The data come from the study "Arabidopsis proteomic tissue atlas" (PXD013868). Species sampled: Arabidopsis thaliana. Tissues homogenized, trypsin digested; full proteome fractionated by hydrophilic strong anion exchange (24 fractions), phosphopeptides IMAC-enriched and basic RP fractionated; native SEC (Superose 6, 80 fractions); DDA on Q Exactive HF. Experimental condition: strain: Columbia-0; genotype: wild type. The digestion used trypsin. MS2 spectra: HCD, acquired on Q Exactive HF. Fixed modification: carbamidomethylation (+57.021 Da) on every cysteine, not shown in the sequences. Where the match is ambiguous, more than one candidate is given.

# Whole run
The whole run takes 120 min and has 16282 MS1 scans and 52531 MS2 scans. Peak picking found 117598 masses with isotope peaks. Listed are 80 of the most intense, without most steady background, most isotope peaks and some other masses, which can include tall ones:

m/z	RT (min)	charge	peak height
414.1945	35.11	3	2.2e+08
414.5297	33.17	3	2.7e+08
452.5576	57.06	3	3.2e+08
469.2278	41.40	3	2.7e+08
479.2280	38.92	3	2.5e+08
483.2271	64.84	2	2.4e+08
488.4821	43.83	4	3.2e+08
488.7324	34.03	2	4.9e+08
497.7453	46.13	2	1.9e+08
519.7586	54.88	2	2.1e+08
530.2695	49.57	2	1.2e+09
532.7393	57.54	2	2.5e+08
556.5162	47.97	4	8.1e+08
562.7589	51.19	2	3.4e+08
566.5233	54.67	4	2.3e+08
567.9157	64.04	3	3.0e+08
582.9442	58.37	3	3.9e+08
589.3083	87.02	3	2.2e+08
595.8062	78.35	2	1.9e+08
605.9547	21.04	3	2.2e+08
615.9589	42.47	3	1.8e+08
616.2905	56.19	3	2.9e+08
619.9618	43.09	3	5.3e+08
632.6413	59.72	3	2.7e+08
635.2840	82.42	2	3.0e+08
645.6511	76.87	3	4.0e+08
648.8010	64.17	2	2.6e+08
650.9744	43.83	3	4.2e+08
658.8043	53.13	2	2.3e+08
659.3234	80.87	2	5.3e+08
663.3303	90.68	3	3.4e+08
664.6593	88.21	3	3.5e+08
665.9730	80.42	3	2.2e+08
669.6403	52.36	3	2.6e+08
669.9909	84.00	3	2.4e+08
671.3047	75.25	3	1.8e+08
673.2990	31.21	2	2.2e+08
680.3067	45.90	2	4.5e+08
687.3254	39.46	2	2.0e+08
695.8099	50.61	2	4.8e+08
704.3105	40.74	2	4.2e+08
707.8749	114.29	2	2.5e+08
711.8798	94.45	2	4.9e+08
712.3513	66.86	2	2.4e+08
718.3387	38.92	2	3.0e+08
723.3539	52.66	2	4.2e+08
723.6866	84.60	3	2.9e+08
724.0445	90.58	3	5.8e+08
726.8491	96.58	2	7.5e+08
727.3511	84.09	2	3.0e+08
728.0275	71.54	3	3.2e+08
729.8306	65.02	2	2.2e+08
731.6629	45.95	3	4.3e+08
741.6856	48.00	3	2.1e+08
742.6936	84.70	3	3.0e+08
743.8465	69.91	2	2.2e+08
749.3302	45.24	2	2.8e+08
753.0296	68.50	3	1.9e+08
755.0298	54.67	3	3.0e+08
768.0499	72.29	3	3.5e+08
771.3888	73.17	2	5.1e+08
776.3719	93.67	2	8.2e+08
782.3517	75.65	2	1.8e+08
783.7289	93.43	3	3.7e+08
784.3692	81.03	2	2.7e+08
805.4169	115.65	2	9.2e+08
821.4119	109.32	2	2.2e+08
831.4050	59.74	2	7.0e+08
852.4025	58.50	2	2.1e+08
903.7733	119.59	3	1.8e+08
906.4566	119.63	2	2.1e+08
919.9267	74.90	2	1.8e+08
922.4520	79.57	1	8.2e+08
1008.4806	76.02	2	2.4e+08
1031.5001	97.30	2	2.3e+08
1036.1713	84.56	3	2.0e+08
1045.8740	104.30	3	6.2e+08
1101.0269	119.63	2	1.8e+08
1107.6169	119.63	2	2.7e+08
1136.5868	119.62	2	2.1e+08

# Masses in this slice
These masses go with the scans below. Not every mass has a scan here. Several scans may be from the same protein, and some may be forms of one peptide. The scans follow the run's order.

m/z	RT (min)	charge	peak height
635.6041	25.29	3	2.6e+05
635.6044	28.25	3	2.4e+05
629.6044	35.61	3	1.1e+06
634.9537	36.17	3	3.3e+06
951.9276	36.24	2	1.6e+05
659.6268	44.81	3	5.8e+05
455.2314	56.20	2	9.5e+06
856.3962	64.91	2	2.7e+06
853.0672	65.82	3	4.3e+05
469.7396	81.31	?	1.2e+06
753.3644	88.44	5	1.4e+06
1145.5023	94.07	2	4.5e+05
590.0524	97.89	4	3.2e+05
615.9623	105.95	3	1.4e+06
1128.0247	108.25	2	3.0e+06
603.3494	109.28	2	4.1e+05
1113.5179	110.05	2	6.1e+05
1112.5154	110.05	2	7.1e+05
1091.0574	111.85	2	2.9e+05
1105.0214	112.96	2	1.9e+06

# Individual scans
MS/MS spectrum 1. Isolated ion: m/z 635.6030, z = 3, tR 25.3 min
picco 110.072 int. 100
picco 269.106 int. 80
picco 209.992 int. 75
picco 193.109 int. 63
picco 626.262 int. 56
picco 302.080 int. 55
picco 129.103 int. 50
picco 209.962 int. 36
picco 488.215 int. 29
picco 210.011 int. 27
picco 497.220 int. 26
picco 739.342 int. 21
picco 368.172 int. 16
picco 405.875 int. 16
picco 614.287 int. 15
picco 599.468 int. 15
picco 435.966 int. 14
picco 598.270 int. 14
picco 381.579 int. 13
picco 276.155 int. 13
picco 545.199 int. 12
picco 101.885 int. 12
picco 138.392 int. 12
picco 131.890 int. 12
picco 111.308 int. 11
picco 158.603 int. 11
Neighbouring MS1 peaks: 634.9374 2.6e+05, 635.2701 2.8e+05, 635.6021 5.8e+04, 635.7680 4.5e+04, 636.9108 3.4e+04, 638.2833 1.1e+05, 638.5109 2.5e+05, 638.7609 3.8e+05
Peaks accounted for: immonium H 110.072, y(1)-H2O 129.103, b(2) 269.106, y(2) 276.155, b(3) 368.172, b(4) 497.220, y(5) 614.287, b(5) 626.262, b(6) 739.342
Best match: HMVEEINSSDM(+15.99)HSNEK with an M+2 precursor [probable, 85%]; alternatively HMVEEIN(+0.98)SSDM(+15.99)HSNEK with an M+1 precursor [outside chance, 5%]
Source protein: hypothetical protein (At3g55160, A0A7G2ET22)

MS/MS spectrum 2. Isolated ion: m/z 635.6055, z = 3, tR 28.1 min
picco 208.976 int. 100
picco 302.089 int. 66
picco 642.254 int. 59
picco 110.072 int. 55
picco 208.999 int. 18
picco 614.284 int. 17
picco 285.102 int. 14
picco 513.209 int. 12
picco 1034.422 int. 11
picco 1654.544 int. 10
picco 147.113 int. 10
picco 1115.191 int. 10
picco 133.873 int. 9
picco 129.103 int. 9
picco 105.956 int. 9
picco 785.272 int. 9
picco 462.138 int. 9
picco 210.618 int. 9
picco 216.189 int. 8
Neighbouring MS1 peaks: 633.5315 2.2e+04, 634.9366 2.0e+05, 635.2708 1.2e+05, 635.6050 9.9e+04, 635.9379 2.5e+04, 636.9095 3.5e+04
Peaks accounted for: immonium H 110.072, y(1)-H2O 129.103, y(1) 147.113, b(2) 285.102, b(4) 513.209, y(5) 614.284, b(5) 642.254, y(9) 1034.422
Best match: HM(+15.99)VEEINSSDMHSNEK with an M+2 precursor [probable, 90%]
Source protein: hypothetical protein (At3g55160, A0A7G2ET22)

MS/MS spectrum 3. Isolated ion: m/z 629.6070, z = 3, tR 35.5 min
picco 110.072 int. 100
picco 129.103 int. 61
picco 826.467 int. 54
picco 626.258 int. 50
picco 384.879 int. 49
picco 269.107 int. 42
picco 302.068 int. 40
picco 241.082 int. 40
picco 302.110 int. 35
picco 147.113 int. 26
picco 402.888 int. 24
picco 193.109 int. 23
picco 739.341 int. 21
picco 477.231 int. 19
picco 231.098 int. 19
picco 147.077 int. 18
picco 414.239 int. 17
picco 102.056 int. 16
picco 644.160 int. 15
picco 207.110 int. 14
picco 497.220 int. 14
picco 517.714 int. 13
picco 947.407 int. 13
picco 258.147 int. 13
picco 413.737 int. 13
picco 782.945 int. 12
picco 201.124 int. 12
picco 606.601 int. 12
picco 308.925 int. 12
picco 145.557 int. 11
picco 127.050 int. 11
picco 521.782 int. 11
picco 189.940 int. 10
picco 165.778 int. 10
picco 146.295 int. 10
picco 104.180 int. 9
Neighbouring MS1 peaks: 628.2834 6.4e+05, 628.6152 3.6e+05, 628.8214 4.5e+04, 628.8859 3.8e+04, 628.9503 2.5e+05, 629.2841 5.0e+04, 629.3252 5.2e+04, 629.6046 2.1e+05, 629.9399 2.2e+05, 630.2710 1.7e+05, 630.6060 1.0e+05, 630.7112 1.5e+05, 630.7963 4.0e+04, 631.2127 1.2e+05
Peaks accounted for: immonium E 102.056, immonium H 110.072, y(1)-H2O 129.103, y(1) 147.113, y(2)-H2O 258.147, b(2) 269.107, y(4) 477.231, b(4) 497.220, y(9)++ 517.714, b(5) 626.258, b(6) 739.341
Best match: HMVEEINSSDMHSNEK [secure, 99%]
Source protein: hypothetical protein (At3g55160, A0A7G2ET22)

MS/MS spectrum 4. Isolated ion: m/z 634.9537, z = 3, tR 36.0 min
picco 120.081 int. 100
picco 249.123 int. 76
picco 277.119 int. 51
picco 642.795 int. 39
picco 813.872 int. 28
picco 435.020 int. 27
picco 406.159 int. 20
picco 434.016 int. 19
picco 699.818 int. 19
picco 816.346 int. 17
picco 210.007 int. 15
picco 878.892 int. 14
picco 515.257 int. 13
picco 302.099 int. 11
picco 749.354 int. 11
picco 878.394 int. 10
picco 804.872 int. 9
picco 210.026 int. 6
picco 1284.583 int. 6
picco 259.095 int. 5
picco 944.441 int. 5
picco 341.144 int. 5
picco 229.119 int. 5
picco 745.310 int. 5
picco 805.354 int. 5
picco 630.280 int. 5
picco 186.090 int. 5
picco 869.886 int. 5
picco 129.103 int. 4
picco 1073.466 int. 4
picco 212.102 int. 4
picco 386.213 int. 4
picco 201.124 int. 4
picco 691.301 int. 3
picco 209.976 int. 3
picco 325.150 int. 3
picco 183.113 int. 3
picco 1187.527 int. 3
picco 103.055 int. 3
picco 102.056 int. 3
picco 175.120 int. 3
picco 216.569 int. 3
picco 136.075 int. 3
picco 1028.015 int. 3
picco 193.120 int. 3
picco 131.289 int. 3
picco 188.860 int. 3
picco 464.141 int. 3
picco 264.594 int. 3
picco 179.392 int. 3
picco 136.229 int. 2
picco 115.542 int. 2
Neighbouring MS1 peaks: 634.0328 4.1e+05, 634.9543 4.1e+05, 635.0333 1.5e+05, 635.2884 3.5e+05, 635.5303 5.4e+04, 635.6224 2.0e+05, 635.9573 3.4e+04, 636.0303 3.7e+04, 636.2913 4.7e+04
Peaks accounted for: immonium E 102.056, immonium F 120.081, y(1) 175.120, internal-EV-CO 201.124, internal-NP 212.102, internal-EV 229.119, a(2) 249.123, internal-EE 259.095, b(2) 277.119, internal-ADD 302.099, internal-PNE 341.144, y(3) 386.213, b(3) 406.159, y(4) 515.257, y(5) 630.280, y(11)++ 642.795, y(12)-NH3++ 691.301, y(12)++ 699.818, y(6) 745.310, y(13)++ 749.354, y(14)-H2O++ 804.872, y(14)-NH3++ 805.354, y(14)++ 813.872, y(7) 816.346, y(15)-NH3++ 869.886, y(15)++ 878.394, y(15)++ iso1 878.892, y(8) 944.441, y(10) 1187.527, y(11) 1284.583
Best match: FEEVNPNEKADDENPR [secure, 99%]
Source protein: Poly [ADP-ribose] polymerase (AT9943_LOCUS14638, A0A7G2EWU6)

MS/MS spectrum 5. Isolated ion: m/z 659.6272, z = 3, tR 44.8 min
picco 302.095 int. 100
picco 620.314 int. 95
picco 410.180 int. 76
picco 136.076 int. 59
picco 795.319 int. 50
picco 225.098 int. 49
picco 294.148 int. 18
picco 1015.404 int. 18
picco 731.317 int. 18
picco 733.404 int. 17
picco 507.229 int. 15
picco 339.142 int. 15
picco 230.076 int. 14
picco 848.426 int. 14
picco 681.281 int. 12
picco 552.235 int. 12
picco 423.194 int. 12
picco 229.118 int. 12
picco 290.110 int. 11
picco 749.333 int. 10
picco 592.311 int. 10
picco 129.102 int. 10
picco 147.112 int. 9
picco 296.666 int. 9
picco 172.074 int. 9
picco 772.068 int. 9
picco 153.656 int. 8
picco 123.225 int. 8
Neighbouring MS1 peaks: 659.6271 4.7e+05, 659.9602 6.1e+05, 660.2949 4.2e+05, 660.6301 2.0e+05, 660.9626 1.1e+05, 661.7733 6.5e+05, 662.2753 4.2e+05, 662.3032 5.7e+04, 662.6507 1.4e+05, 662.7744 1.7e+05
Peaks accounted for: y(1)-H2O 129.102, immonium Y 136.076, y(1) 147.112, b(2) 225.098, internal-LD 229.118, internal-DN 230.076, y(2) 294.148, b(3) 339.142, b(4) 410.180, y(3) 423.194, b(5) 507.229, y(4) 552.235, b(6) 620.314, y(5) 681.281, y(6)-CH4SO 731.317, b(7) 733.404, y(6) 795.319, b(8) 848.426, y(8) 1015.404
Best match: SHNAPILDNGYNEEEM(+15.99)K [secure, 99%]
Source protein: aspartate-semialdehyde dehydrogenase (Q9LQU9)

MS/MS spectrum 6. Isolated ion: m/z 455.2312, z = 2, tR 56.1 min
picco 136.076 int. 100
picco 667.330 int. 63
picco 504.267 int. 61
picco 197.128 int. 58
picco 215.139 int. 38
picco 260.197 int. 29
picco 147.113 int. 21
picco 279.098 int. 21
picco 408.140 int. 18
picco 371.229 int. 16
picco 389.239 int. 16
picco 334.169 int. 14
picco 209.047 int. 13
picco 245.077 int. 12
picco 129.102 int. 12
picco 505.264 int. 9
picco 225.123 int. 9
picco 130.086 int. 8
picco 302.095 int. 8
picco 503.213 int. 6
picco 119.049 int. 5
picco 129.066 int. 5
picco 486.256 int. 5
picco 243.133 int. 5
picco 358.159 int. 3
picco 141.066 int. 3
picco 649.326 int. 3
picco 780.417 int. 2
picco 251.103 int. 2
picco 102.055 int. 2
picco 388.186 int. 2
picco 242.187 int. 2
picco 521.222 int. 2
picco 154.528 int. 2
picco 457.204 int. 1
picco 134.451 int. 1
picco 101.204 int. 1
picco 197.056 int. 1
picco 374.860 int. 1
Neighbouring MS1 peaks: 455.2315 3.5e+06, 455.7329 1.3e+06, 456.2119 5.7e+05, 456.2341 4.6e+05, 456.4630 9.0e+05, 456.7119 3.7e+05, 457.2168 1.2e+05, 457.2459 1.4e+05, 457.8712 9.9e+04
Peaks accounted for: a(1) 102.055, y(1)-H2O 129.102, y(1)-NH3 130.086, immonium Y 136.076, y(1) 147.113, a(2) 215.139, b(2)-H2O 225.123, y(2)-H2O 242.187, b(2) 243.133, internal-DE 245.077, internal-YD-CO 251.103, y(2) 260.197, internal-YD 279.098, y(5)++ 334.169, internal-DEL 358.159, y(3)-H2O 371.229, b(3)-H2O 388.186, y(3) 389.239, internal-YDE 408.140, y(4)-H2O 486.256, b(4)-H2O 503.213, y(4) 504.267, b(4) 521.222, y(5) 667.330, y(6) 780.417
Best match: ELYDELK [secure, 99%]
Source protein: DEAD-box ATP-dependent RNA helicase 57 (RH57, Q84TG1)

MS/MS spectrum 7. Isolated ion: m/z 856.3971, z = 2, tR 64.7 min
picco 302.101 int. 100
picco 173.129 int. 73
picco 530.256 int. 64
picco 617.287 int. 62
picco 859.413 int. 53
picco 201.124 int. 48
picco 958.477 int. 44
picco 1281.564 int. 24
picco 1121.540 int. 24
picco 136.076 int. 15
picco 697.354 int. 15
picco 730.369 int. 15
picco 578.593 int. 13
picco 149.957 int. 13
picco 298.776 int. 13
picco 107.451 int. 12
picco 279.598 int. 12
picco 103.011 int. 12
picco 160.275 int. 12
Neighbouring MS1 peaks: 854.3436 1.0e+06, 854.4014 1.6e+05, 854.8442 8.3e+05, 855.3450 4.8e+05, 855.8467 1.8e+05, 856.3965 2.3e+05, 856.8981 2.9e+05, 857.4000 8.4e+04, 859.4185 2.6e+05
Peaks accounted for: immonium Y 136.076, a(2) 173.129, b(2) 201.124, y(4) 530.256, y(5) 617.287, y(6) 730.369, y(7) 859.413, y(8) 958.477, y(9) 1121.540, y(10) 1281.564
Best match: TVETCYVELSPEER [secure, 99%]
Source protein: Putative SWI/SNF-related matrix-associated actin-dependent regulator of chromatin subfamily A member 3-like 1 (At5g05130, Q9FF61)

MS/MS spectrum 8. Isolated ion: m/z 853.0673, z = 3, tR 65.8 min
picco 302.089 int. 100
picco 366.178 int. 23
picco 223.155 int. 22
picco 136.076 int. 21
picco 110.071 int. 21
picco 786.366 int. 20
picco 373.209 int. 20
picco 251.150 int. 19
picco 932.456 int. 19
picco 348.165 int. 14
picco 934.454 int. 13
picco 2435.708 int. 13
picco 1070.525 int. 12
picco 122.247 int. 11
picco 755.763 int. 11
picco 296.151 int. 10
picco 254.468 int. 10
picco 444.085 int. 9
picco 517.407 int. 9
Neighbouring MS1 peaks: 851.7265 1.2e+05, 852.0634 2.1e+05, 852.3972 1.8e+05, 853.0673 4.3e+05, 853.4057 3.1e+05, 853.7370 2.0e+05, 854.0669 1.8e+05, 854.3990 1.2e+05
Peaks accounted for: immonium H 110.071, immonium Y 136.076, a(2) 223.155, b(2) 251.150, b(3)-H2O 348.165, b(3) 366.178, y(3) 373.209, y(7) 786.366, b(9) 1070.525
Best match: HLDPSIYLMNDENKTPSNDPEK [uncertain, 60%]; alternatively anything else [uncertain, 40%]
Source protein: Uncharacterized protein MCI2.1 (MCI2.1, Q94EZ5), if the peptide is right

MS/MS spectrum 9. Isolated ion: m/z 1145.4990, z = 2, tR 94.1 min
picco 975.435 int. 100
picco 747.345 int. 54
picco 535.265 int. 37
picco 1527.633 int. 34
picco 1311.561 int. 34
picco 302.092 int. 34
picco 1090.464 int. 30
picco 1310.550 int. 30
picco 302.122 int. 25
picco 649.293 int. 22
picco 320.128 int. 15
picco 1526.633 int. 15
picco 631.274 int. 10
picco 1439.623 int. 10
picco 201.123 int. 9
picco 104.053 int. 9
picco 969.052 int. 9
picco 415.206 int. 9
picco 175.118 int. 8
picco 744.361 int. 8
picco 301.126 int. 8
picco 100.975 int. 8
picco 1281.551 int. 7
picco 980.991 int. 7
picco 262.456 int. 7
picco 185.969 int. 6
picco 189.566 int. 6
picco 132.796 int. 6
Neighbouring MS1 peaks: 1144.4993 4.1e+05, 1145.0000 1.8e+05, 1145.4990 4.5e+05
Peaks accounted for: immonium M 104.053, y(1) 175.118, internal-LS 201.123, b(3) 320.128, y(5) 535.265, b(6)-H2O 631.274, b(7)-H2O 744.361, y(7) 747.345, y(9) 975.435, y(10) 1090.464, y(12) 1310.550, y(12) iso1 1311.561, y(14) 1526.633, y(14) iso1 1527.633
Best match: TSMLTDLSEGYDPMPDSMAAR with an M+2 precursor [probable, 90%]
Source protein: hypothetical protein (At3g55160, A0A7G2ET22)

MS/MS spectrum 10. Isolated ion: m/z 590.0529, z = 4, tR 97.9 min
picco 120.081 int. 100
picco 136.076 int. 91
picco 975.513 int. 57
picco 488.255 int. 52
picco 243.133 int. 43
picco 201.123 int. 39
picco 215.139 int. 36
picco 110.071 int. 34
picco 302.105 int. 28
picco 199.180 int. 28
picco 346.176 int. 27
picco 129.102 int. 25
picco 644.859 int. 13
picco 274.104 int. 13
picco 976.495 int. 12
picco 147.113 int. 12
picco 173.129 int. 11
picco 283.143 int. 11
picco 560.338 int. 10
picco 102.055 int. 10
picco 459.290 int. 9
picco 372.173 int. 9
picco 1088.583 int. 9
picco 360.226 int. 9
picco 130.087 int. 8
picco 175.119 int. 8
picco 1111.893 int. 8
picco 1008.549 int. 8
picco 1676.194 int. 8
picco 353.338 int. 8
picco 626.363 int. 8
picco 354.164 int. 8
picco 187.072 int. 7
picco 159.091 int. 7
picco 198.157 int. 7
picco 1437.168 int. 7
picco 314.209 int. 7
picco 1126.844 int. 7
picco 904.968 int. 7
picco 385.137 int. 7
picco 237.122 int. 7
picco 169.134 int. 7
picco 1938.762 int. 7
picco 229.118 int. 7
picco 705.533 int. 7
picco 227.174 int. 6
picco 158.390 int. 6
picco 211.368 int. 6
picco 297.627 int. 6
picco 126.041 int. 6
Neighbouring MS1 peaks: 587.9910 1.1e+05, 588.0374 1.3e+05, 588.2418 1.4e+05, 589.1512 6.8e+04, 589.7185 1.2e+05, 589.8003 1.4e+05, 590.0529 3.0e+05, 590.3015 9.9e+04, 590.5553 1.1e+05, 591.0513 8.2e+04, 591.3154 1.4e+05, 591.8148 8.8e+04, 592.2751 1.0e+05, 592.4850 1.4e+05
Peaks accounted for: immonium E 102.055, immonium H 110.071, immonium F 120.081, y(1)-H2O 129.102, y(1)-NH3 130.087, immonium Y 136.076, y(1) 147.113, internal-LS-CO 173.129, internal-GE 187.072, internal-LS 201.123, a(2) 215.139, b(2) 243.133, internal-SGE 274.104, internal-TVI 314.209, b(3)-H2O 354.164, b(3) 372.173, y(8)++ 488.255, y(5) 626.363, y(11)++ 644.859, y(8) 975.513, y(9) 1088.583
Best match: LEELSGEFYTVIPHDFGFKK with an M+1 precursor [probable, 90%]
Source protein: Poly [ADP-ribose] polymerase (AT9943_LOCUS14638, A0A7G2EWU6)

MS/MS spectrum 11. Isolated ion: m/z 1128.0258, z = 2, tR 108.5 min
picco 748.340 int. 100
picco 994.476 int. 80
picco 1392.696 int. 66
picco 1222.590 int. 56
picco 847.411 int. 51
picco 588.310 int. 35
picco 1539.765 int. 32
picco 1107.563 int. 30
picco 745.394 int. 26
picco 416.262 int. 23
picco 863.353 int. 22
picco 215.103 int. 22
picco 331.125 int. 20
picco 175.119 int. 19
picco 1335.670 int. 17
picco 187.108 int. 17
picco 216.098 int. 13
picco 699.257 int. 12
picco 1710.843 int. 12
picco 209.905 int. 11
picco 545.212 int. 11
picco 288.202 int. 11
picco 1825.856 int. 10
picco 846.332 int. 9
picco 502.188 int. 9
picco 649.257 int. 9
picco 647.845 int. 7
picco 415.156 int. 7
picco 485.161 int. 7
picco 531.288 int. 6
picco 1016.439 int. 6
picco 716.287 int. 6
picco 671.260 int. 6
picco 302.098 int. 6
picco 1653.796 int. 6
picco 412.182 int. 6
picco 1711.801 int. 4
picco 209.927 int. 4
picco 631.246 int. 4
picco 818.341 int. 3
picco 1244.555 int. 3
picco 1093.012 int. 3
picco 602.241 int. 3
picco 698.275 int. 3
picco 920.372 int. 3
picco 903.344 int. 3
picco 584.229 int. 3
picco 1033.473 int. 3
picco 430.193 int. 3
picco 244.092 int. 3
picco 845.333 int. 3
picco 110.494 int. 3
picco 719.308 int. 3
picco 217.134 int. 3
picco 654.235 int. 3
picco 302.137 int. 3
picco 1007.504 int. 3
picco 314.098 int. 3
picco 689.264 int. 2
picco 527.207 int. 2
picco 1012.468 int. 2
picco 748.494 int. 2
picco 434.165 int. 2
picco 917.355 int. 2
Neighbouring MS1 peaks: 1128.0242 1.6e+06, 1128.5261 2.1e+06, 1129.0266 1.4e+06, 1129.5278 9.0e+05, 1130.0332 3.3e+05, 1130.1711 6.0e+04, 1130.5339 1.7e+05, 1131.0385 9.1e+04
Peaks accounted for: y(1) 175.119, a(2) 187.108, b(2) 215.103, internal-SQ 216.098, internal-QD 244.092, y(2) 288.202, b(3) 302.137, internal-SQD 331.125, b(4)-H2O 412.182, internal-QDGN 415.156, y(3) 416.262, b(4) 430.193, internal-DGNF 434.165, b(5)-H2O 527.207, y(4) 531.288, b(6)-H2O 584.229, y(5) 588.310, b(6) 602.241, b(7)-H2O 698.275, b(7)-NH3 699.257, b(7) 716.287, y(6) 748.340, b(8)-H2O 845.333, b(8)-NH3 846.332, y(7) 847.411, b(8) 863.353, b(9)-NH3 903.344, b(9) 920.372, y(8) 994.476, y(18)-NH3++ 1012.468, b(10)-NH3 1016.439, y(9) 1107.563, y(10) 1222.590, b(12)-NH3 1244.555, y(11) 1335.670, y(12) 1392.696, y(13) 1539.765, y(14) 1653.796, y(15) 1710.843, y(16) 1825.856
Best match: DVSQDGNFGLDIFVCGDQIR [secure, 99%]
Source protein: aspartate-semialdehyde dehydrogenase (Q9LQU9)

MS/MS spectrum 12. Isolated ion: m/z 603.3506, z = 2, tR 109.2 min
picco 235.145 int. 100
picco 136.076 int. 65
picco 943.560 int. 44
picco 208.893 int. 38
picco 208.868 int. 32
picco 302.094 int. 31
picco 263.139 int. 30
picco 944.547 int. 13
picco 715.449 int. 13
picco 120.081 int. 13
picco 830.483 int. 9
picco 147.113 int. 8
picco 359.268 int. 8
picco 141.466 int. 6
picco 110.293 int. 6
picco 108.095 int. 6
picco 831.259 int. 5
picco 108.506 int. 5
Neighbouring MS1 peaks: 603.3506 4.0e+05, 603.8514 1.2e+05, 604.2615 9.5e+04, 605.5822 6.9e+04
Peaks accounted for: immonium Y 136.076, y(1) 147.113, a(2) 235.145, b(2) 263.139, y(3) 359.268, y(6) 715.449, y(7) 830.483, y(8) 943.560
Best match: YVLDLGWIVK [secure, 99%]
Source protein: hypothetical protein (At3g55160, A0A7G2ET22)

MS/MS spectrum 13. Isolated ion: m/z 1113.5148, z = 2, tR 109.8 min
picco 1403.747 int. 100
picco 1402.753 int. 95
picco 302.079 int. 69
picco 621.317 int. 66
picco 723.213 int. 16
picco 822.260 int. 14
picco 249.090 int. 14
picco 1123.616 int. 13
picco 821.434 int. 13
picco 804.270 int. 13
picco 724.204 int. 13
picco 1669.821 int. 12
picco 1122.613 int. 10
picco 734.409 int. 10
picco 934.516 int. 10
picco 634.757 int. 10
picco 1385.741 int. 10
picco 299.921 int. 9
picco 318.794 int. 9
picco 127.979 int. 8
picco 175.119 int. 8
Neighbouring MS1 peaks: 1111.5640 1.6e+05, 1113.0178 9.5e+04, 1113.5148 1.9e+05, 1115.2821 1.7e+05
Peaks accounted for: y(1) 175.119, b(2) 249.090, y(5) 621.317, b(6) 723.213, b(7)-H2O 804.270, y(7) 821.434, y(8) 934.516, y(13) 1402.753, y(13) iso1 1403.747
Best match: TM(+15.99)EDDDVPNSGLLSLPFMAR with an M+2 precursor [probable, 85%]; alternatively TM(+15.99)EDDDVPN(+0.98)SGLLSLPFMAR with an M+1 precursor [outside chance, 5%]
Source protein: Poly [ADP-ribose] polymerase (AT9943_LOCUS14638, A0A7G2EWU6)

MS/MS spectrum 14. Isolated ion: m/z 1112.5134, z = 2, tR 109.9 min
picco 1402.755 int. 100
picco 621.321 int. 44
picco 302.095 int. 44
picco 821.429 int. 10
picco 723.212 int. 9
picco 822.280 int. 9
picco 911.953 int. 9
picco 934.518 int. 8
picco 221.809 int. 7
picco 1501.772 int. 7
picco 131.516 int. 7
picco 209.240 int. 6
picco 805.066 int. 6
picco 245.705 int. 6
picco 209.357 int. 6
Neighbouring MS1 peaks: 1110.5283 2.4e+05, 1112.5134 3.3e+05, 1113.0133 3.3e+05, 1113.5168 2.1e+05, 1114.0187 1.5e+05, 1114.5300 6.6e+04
Peaks accounted for: y(5) 621.321, b(6) 723.212, y(7) 821.429, b(7) 822.280, y(8) 934.518, y(13) 1402.755
Best match: TM(+15.99)EDDDVPNSGLLSLPFMAR [probable, 90%]
Source protein: Poly [ADP-ribose] polymerase (AT9943_LOCUS14638, A0A7G2EWU6)

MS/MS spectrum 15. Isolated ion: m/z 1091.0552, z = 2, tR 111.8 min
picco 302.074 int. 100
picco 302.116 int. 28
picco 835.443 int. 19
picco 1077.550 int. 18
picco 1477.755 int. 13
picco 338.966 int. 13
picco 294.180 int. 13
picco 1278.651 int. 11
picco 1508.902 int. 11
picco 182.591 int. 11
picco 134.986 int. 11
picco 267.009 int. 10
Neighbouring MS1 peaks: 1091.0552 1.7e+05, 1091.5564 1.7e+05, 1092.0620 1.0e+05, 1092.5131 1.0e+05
Peaks accounted for: y(2) 294.180, y(8) 835.443, y(10) 1077.550, y(14) 1477.755
Best match: VFESQLAESILEGDGQLAFK [uncertain, 60%]; alternatively anything else [uncertain, 40%]
Source protein: Protein TIC236, chloroplastic (TIC236, F4ISL7), if the peptide is right

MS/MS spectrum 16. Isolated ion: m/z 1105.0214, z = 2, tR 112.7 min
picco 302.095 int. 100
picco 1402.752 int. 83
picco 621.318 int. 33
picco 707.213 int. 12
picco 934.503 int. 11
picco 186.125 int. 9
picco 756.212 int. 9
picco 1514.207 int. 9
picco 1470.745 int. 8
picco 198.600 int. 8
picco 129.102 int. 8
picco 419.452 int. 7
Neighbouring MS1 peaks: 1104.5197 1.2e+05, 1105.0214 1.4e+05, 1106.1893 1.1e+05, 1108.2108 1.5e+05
Peaks accounted for: y(5) 621.318, b(6) 707.213, y(8) 934.503, y(13) 1402.752
Best match: TMEDDDVPNSGLLSLPFMAR with an M+1 precursor [uncertain, 60%]; alternatively anything else [uncertain, 40%]
Source protein: Poly [ADP-ribose] polymerase (AT9943_LOCUS14638, A0A7G2EWU6), if the peptide is right

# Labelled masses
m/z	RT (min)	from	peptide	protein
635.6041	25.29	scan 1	HMVEEINSSDM(+15.99)HSNEK with an M+2 precursor	hypothetical protein (A0A7G2ET22)
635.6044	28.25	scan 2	HM(+15.99)VEEINSSDMHSNEK with an M+2 precursor	hypothetical protein (A0A7G2ET22)
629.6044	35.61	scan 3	HMVEEINSSDMHSNEK	hypothetical protein (A0A7G2ET22)
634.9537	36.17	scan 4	FEEVNPNEKADDENPR	Poly [ADP-ribose] polymerase (A0A7G2EWU6)
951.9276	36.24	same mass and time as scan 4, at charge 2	FEEVNPNEKADDENPR	Poly [ADP-ribose] polymerase (A0A7G2EWU6)
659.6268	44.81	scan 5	SHNAPILDNGYNEEEM(+15.99)K	aspartate-semialdehyde dehydrogenase (Q9LQU9)
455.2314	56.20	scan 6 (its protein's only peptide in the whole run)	ELYDELK	RH57 (rests on one peptide)
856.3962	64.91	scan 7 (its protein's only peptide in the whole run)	TVETCYVELSPEER	At5g05130 (rests on one peptide)
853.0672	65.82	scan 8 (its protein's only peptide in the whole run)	HLDPSIYLMNDENKTPSNDPEK (uncertain)	MCI2.1, if the peptide is right (rests on one peptide)
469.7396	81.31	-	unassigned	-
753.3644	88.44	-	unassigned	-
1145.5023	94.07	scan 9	TSMLTDLSEGYDPMPDSMAAR with an M+2 precursor	hypothetical protein (A0A7G2ET22)
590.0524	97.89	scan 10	LEELSGEFYTVIPHDFGFKK with an M+1 precursor	Poly [ADP-ribose] polymerase (A0A7G2EWU6)
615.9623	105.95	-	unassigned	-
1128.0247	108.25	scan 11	DVSQDGNFGLDIFVCGDQIR	aspartate-semialdehyde dehydrogenase (Q9LQU9)
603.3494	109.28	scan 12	YVLDLGWIVK	hypothetical protein (A0A7G2ET22)
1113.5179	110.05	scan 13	TM(+15.99)EDDDVPNSGLLSLPFMAR with an M+2 precursor	Poly [ADP-ribose] polymerase (A0A7G2EWU6)
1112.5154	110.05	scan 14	TM(+15.99)EDDDVPNSGLLSLPFMAR	Poly [ADP-ribose] polymerase (A0A7G2EWU6)
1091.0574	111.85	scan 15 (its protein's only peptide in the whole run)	VFESQLAESILEGDGQLAFK (uncertain)	TIC236, if the peptide is right (rests on one peptide)
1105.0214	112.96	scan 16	TMEDDDVPNSGLLSLPFMAR with an M+1 precursor (uncertain)	Poly [ADP-ribose] polymerase (A0A7G2EWU6), if the peptide is right

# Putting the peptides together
- Scans 1, 2, 3, 9 and 12: 3 peptides of hypothetical protein (At3g55160, A0A7G2ET22). These scans cover residues 387-407, 893-902 and 1243-1258 of its 2130 residues.
- Scans 4, 10, 13 and 14: 3 peptides of Poly [ADP-ribose] polymerase (AT9943_LOCUS14638, A0A7G2EWU6). These scans cover residues 392-411, 1148-1167 and 1494-1509 of its 1537 residues. Scan 16 may belong here too.
- Scans 5 and 11: 2 peptides of aspartate-semialdehyde dehydrogenase (Q9LQU9). These scans cover residues 561-577 and 696-715 of its 730 residues.